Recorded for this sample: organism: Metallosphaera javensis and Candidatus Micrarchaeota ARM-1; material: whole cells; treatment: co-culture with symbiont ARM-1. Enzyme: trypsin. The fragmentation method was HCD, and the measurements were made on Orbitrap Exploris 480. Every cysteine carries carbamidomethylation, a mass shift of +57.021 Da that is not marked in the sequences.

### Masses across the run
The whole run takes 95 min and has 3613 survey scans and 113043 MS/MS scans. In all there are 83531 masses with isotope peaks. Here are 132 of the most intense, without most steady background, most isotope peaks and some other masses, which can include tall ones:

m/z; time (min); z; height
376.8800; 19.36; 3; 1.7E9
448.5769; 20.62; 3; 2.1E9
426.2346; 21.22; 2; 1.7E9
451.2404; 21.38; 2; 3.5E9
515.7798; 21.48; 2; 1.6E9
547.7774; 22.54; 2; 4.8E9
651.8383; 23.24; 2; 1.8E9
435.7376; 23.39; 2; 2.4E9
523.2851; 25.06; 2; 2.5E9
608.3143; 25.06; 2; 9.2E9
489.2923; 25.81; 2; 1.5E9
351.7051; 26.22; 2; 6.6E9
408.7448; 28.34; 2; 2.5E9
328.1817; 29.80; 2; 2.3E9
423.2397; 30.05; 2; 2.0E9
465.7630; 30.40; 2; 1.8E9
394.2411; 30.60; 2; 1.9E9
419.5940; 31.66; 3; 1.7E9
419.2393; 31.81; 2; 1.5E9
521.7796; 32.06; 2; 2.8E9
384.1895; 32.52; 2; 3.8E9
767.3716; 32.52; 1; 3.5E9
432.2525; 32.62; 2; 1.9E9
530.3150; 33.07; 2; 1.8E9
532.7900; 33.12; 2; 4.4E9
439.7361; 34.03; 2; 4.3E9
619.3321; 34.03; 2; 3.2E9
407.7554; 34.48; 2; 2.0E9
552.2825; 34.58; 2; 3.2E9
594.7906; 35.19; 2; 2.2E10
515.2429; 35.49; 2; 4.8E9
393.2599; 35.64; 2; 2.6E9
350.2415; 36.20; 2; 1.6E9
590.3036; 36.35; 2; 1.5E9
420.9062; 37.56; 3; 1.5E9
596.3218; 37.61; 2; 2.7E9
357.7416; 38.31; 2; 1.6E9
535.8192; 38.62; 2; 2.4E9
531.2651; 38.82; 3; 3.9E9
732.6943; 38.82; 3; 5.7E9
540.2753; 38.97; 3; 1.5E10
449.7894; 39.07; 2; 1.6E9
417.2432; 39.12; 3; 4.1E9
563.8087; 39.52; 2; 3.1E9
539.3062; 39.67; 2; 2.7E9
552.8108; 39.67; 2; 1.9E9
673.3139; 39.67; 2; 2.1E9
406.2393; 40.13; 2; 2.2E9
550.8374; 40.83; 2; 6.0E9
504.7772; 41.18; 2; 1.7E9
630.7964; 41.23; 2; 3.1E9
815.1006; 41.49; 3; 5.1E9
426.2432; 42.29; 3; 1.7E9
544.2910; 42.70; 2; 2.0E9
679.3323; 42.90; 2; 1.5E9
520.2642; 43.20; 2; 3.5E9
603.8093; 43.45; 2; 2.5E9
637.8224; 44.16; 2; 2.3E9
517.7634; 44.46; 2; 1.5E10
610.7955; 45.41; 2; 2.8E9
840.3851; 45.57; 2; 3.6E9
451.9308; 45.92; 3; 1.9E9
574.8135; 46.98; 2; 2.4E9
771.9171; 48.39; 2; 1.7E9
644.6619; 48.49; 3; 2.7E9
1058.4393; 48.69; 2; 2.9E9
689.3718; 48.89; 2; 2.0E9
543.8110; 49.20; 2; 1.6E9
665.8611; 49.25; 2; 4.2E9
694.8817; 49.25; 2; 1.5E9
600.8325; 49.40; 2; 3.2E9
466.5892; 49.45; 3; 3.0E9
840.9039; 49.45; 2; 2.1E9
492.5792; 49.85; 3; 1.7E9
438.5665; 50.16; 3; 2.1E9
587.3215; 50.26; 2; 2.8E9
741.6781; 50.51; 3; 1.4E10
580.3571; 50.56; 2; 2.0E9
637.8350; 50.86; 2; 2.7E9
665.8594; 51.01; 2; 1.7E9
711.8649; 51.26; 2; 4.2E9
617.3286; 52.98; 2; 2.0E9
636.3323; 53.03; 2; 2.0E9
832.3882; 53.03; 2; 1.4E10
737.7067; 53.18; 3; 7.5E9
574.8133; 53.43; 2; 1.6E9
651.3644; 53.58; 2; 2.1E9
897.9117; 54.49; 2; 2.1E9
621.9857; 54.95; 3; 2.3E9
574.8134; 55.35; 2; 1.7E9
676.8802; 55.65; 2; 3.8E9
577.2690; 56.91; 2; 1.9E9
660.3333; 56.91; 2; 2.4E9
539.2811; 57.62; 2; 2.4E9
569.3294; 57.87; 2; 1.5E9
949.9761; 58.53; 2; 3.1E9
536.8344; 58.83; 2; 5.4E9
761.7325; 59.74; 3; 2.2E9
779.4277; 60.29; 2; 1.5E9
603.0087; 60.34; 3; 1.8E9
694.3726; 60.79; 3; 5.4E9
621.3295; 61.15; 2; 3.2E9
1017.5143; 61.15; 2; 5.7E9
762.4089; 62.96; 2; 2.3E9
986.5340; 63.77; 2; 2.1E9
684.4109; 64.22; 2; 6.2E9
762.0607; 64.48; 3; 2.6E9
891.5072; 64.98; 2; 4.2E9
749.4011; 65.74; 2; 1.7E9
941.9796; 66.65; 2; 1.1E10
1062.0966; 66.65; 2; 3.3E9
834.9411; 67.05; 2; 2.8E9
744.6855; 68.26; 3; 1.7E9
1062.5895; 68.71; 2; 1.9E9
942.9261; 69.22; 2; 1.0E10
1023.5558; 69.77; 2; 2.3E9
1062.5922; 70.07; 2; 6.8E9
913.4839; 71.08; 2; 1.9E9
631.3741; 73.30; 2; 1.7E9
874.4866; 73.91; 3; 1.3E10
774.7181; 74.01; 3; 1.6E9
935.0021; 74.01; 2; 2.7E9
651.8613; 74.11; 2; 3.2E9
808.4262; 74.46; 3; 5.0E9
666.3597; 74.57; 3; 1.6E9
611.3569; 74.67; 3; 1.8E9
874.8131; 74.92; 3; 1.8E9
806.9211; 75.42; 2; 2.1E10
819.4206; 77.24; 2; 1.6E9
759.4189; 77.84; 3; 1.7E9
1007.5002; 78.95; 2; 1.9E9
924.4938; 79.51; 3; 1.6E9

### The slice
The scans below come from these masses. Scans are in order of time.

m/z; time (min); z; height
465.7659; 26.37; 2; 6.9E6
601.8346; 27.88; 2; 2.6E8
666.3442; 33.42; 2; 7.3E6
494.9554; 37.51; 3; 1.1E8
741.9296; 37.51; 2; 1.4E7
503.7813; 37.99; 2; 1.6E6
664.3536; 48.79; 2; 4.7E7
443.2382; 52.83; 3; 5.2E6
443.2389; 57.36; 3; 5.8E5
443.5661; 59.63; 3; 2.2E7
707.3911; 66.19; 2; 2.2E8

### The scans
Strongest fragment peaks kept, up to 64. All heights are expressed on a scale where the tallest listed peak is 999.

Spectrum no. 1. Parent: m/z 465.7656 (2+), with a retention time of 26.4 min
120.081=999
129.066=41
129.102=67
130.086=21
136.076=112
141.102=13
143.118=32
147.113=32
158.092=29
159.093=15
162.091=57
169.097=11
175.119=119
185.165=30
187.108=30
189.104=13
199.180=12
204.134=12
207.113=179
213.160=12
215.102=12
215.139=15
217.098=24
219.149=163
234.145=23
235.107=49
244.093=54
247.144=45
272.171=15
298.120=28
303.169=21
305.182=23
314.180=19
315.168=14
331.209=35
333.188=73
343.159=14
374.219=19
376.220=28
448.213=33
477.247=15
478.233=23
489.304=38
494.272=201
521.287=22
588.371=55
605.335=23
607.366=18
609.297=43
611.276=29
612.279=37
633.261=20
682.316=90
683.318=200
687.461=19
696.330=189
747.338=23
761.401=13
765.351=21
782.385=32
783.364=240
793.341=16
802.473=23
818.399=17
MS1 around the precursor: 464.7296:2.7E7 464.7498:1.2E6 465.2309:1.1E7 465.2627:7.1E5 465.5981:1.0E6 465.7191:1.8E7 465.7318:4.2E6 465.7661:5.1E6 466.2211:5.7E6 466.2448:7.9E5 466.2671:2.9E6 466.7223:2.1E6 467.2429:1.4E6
Peptide call: GADVVIAASK 90%
Explained peaks:
ion	m/z
b2	129.066
y1-H2O	129.102
y1-NH3	130.086
y1	147.113
y2	234.145
b3	244.093
y3	305.182
a4	315.168
b4	343.159
y4	376.220
y5	489.304
y6	588.371
y8	802.473
Probable co-eluting peptide: FSSDYGVR, 2+, precursor 465.72. Ions: y1 175.119, b2 235.107, y3 331.209, y4 494.272, y5 609.297, y6 696.330, y7 783.364

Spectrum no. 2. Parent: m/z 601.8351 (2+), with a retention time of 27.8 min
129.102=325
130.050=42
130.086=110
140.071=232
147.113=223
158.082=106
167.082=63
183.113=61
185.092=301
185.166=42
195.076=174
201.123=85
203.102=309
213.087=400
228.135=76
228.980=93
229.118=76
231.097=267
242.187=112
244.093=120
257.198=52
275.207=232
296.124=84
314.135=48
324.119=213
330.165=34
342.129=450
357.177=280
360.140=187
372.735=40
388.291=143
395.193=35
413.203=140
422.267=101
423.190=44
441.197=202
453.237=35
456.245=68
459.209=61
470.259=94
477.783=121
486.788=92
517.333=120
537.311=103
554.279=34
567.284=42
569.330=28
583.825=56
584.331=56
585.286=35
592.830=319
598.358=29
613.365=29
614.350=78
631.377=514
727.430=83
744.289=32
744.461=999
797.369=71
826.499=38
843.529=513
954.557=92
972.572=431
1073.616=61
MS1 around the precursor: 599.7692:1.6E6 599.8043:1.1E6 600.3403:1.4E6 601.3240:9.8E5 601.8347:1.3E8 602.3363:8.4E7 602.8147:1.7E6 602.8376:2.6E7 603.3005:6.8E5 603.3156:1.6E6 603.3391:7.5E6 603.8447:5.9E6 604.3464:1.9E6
Peptide call: no peptide assigned

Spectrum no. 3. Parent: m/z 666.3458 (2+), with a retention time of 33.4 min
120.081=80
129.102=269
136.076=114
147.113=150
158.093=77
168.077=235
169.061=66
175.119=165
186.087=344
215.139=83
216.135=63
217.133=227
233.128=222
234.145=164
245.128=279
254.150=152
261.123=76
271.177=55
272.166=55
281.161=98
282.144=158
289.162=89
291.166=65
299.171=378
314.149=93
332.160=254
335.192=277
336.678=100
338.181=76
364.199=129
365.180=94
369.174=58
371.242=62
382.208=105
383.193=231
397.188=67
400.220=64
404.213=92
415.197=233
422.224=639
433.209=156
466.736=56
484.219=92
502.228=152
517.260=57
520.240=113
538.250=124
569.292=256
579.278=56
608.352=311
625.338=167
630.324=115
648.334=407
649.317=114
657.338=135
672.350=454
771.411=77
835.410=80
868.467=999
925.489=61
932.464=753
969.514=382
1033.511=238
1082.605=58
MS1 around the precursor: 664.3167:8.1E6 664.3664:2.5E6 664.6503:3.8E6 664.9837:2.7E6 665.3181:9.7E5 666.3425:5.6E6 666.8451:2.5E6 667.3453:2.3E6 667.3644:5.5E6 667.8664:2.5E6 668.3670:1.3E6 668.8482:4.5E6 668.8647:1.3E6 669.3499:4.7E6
Peptide call: QGITPYPGM(ox)PVR 90%
Explained peaks:
ion	m/z
imm. Y	136.076
a2	158.093
b2-H2O	168.077
b2-NH3	169.061
y1	175.119
b2	186.087
a3	271.177
b3-H2O	281.161
b3-NH3	282.144
b3	299.171
y6 2+	336.678
y3	371.242
b4-H2O	382.208
b4-NH3	383.193
b4	400.220
internal PYPG	415.197
y8 2+	466.736
y9 2+	517.260
y6-CH4SO	608.352
prec-H2O 2+	657.338
y6	672.350
y7-CH4SO	771.411
y7	835.410
y8-CH4SO	868.467
y8	932.464
y9-CH4SO	969.514
y9	1033.511
y10-CH4SO	1082.605

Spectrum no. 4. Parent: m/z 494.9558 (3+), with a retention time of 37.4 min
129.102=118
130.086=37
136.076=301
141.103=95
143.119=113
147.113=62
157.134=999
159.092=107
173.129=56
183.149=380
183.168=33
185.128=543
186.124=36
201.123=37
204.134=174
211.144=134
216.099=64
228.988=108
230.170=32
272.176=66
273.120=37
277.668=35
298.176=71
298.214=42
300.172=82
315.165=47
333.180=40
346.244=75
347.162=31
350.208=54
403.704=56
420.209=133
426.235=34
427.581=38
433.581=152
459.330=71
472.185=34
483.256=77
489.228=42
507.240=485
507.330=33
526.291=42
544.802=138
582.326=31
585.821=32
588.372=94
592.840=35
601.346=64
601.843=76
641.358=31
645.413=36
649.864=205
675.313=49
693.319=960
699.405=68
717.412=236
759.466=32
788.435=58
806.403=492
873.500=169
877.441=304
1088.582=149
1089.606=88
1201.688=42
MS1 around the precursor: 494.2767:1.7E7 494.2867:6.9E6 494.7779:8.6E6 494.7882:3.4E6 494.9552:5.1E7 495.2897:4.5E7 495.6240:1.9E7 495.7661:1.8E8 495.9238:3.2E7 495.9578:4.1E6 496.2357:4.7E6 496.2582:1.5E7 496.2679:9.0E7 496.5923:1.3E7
Peptide call: ALPLSQGVEEIK(me)GK 90%
Explained peaks:
ion	m/z
y1-H2O	129.102
y1-NH3	130.086
y1	147.113
a2	157.134
b2	185.128
y2-H2O	186.124
y2	204.134
y4 2+	230.170
internal SQG	273.120
internal PLS	298.176
y3	346.244
y6-H2O 2+	350.208
internal PLSQ	426.235
y12 3+	433.581
y4	459.330
internal PLSQG	483.256
y10 2+	544.802
internal PLSQGV	582.326
y5	588.372
y11-NH3 2+	592.840
y11 2+	601.346
y11 2+ isotope	601.843
y12-NH3 2+	641.358
y12 2+	649.864
y6-H2O	699.405
y6	717.412
y8	873.500
y10	1088.582
y11	1201.688

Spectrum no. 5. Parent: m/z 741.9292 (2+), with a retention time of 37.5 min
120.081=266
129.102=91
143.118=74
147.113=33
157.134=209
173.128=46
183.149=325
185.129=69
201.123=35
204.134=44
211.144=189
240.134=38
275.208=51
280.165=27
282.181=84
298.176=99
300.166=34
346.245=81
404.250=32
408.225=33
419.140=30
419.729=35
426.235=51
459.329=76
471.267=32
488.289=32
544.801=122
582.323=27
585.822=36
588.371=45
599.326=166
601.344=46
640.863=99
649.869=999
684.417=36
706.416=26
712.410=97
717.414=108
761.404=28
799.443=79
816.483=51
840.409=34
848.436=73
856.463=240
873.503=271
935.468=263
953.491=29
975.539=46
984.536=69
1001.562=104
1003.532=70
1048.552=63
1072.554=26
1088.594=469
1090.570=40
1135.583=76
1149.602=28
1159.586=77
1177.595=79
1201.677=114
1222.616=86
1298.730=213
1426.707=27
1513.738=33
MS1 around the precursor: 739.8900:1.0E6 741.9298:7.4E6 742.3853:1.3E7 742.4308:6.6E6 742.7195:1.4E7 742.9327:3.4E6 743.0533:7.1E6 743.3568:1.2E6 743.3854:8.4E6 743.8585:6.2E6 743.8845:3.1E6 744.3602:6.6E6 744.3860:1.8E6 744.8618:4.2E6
Same neutral mass as scan 4, at another charge and at about the same time. Recurring here: that scan's y5, y6, y8, y10, y10 2+, y11, y11 2+ and y12 2+.
Peptide call: ALPLSQGVEEIK(me)GK 90%
Explained peaks:
ion	m/z
y1-H2O	129.102
y1	147.113
a2	157.134
internal LS-CO	173.128
internal LP-CO	183.149
b2	185.129
internal LS	201.123
y2	204.134
internal LP	211.144
internal PLS-H2O	280.165
b3	282.181
internal PLS	298.176
y3	346.245
internal PLSQ	426.235
y4	459.329
y10 2+	544.801
internal PLSQGV	582.323
y5	588.371
y11 2+	601.344
y12-H2O 2+	640.863
y12 2+	649.869
y13 2+	706.416
y6	717.414
y7	816.483
y8	873.503
y9-NH3	984.536
y9	1001.562
y10	1088.594
y11	1201.677
y12	1298.730

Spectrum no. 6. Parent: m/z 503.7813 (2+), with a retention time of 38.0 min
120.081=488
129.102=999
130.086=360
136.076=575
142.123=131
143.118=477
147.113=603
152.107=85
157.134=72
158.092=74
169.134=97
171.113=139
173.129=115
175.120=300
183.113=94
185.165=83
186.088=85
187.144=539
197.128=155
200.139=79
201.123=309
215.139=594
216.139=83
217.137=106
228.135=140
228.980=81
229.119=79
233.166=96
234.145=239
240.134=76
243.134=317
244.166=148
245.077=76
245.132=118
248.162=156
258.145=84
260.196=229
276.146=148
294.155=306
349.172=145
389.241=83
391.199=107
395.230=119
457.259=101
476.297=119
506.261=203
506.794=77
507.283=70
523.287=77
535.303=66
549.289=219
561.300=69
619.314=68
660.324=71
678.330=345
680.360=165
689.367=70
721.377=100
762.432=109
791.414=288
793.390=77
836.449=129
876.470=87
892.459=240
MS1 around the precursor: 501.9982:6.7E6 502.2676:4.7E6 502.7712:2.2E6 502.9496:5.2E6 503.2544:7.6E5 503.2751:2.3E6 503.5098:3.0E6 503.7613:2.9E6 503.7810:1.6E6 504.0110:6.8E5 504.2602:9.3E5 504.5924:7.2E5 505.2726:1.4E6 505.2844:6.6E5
Peptide call: GIGVYGAELK 99%
Explained peaks:
ion	m/z
y1-H2O	129.102
y1-NH3	130.086
imm. Y	136.076
a2	143.118
y1	147.113
b2	171.113
a3	200.139
b3	228.135
y2	260.196
y3	389.241
internal VYGA	391.199
y6	680.360
y8	836.449

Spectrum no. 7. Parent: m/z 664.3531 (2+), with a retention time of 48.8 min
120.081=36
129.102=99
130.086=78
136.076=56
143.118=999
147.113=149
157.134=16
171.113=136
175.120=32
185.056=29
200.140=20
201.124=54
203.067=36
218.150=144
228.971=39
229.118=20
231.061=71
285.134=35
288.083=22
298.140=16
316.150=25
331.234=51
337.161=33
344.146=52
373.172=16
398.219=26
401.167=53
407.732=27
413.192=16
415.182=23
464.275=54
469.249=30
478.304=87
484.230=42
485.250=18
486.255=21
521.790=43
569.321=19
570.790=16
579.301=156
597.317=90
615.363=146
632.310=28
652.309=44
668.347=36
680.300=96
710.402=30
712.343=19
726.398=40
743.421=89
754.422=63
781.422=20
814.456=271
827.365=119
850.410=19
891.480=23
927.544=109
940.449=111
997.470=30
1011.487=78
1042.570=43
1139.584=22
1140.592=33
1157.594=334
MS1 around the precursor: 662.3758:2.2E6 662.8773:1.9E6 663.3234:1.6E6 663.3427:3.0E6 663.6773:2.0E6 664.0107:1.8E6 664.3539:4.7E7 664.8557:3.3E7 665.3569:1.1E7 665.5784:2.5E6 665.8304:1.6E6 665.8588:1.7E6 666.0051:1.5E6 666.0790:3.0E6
Peptide call: GIDDIAQHFLAK 99%
Explained peaks:
ion	m/z
imm. F	120.081
y1-H2O	129.102
y1-NH3	130.086
a2	143.118
y1	147.113
b2	171.113
y2-H2O	200.140
y2-NH3	201.124
internal DD-CO	203.067
y2	218.150
internal ID	229.118
internal DD	231.061
internal HF	285.134
y3	331.234
internal AQH	337.161
internal IDD	344.146
a4	373.172
internal HFL	398.219
b4	401.167
y7 2+	407.732
internal QHF	413.192
internal DDIA	415.182
y8 2+	464.275
y4	478.304
internal AQHF	484.230
y9 2+	521.790
y10-NH3 2+	570.790
y10 2+	579.301
y5	615.363
y6-NH3	726.398
y6	743.421
y7	814.456
b8	850.410
y8	927.544
b9	997.470
y9	1042.570
y10-H2O	1139.584
y10	1157.594

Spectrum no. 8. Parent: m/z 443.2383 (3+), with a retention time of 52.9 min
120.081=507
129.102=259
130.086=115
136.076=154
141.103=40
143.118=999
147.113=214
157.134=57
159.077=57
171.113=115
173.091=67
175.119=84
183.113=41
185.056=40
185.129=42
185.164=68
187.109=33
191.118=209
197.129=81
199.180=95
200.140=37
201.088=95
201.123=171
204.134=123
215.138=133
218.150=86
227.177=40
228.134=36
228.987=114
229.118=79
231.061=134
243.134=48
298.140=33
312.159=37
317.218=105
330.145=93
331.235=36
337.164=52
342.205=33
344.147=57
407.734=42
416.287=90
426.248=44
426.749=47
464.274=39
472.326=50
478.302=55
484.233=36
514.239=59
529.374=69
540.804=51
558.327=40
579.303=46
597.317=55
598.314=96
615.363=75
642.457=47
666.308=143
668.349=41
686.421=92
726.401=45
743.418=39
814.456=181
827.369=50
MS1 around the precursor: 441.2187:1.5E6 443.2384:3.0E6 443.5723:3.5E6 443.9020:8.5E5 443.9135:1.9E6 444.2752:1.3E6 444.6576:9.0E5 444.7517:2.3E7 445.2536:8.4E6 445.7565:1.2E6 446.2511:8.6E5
The same neutral mass as scan 7, in a different charge state, but 4 min later. Recurring here: scan 7's y3, y4, y5, y6, y7, y7 2+, y8 2+ and y10 2+.
Peptide call: GIDDIAQHFLAK 99%
Explained peaks:
ion	m/z
imm. F	120.081
y1-H2O	129.102
y1-NH3	130.086
a2	143.118
y1	147.113
internal IA-CO	157.134
b2	171.113
internal IA	185.129
y2-H2O	200.140
y2-NH3	201.123
y2	218.150
internal ID	229.118
internal DD	231.061
y3	331.235
internal AQH	337.164
internal IDD	344.147
y7 2+	407.734
y8 2+	464.274
y4	478.302
internal AQHF	484.233
y10 2+	579.303
y5	615.363
y6-NH3	726.401
y6	743.418
y7	814.456

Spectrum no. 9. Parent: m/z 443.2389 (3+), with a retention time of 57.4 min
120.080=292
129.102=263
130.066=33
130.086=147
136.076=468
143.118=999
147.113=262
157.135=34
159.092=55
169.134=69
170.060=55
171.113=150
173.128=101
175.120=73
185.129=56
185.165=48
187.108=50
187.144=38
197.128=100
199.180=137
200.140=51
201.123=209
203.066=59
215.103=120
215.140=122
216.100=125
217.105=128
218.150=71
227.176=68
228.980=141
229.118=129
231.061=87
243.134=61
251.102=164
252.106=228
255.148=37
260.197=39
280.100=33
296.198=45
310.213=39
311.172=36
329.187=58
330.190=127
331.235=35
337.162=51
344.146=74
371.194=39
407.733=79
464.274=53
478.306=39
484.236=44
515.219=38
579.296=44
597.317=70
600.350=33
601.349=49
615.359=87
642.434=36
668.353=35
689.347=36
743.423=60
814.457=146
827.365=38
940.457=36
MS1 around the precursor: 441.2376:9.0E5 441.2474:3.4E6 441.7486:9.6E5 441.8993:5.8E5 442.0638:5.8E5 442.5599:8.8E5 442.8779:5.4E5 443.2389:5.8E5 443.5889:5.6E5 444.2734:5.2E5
The same precursor as scan 8, but 4 min later. The peaks in common include scan 8's y3, y4, y5, y6, y7, y7 2+, y8 2+ and y10 2+.
Peptide call: GIDDIAQHFLAK 99%
Explained peaks:
ion	m/z
imm. F	120.080
y1-H2O	129.102
y1-NH3	130.086
a2	143.118
y1	147.113
b2	171.113
y2-H2O	200.140
y2-NH3	201.123
y2	218.150
y3	331.235
internal AQH	337.162
internal IDD	344.146
y7 2+	407.733
y8 2+	464.274
y4	478.306
y10 2+	579.296
y5	615.359
y6	743.423
y7	814.457

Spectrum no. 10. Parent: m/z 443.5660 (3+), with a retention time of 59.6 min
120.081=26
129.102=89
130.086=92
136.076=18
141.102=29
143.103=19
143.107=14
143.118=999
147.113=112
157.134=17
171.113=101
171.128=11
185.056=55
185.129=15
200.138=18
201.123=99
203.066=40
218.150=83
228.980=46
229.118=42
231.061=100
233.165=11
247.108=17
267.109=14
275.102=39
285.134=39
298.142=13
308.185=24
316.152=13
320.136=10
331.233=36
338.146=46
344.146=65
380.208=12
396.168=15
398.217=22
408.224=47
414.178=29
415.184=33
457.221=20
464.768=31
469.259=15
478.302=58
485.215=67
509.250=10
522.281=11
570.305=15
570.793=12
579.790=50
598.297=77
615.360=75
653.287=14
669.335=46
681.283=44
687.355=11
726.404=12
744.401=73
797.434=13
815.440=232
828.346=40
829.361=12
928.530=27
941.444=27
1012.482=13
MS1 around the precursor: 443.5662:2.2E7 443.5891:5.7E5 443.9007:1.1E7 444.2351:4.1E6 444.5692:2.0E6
Compared with scan 9, this peptide measures about 0.98 Da heavier. Shared peaks include scan 9's b2, y1, y2, y3, y4 and y5. Shifted by that mass, divided by the ion's charge: that scan's y6 to 744.401, y7 to 815.440, y7 2+ to 408.224, y8 2+ to 464.768, y10 2+ to 579.790.
Peptide call: GIDDIAQ(deam)HFLAK 99%
Explained peaks:
ion	m/z
imm. F	120.081
y1-H2O	129.102
y1-NH3	130.086
a2	143.118
y1	147.113
internal IA-CO	157.134
b2	171.113
internal IA	185.129
y2-H2O	200.138
y2-NH3	201.123
internal DD-CO	203.066
y2	218.150
internal ID	229.118
internal DD	231.061
internal Q(deam)H	267.109
internal HF	285.134
y5 2+	308.185
y3	331.233
internal AQ(deam)H	338.146
internal IDD	344.146
internal HFL	398.217
y7 2+	408.224
internal Q(deam)HF	414.178
internal DDIA	415.184
y8 2+	464.768
internal HFLA	469.259
y4	478.302
internal AQ(deam)HF	485.215
y9 2+	522.281
y10-H2O 2+	570.793
y10 2+	579.790
y5	615.360
y6	744.401
y7	815.440
y8	928.530

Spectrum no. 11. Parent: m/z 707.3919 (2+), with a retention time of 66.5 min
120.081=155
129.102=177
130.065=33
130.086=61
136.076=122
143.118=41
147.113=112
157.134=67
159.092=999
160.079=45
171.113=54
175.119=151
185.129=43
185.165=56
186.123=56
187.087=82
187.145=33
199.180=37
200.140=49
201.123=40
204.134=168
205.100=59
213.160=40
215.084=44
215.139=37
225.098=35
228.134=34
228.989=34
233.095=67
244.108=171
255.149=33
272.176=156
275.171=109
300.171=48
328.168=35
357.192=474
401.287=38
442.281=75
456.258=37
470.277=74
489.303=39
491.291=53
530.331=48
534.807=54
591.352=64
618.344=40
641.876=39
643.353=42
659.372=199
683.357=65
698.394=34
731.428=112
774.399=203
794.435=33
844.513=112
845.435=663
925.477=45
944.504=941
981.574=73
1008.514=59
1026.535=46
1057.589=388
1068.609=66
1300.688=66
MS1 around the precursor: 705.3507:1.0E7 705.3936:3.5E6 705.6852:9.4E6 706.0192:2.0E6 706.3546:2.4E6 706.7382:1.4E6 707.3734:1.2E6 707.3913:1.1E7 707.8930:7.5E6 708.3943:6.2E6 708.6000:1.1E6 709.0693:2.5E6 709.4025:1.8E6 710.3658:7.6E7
Peptide call: LGWIVADEEIIR 99%
Explained peaks:
ion	m/z
a2	143.118
imm. W	159.092
b2	171.113
y1	175.119
internal IV-CO	185.165
internal IV	213.160
internal GW	244.108
internal WI-CO	272.176
internal WI	300.171
b3	357.192
y3	401.287
a4	442.281
internal GWIV	456.258
b4	470.277
y4	530.331
y5	659.372
y6	774.399
y7	845.435
y8	944.504
y9	1057.589
y11	1300.688

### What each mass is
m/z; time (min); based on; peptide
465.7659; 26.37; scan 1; GADVVIAASK
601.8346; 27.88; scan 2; unknown
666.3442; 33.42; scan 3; QGITPYPGM(ox)PVR
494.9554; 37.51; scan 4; ALPLSQGVEEIK(me)GK
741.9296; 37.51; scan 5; ALPLSQGVEEIK(me)GK
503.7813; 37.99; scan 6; GIGVYGAELK
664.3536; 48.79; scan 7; GIDDIAQHFLAK
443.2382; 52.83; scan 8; GIDDIAQHFLAK
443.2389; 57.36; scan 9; GIDDIAQHFLAK
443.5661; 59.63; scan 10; GIDDIAQ(deam)HFLAK
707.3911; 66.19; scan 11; LGWIVADEEIIR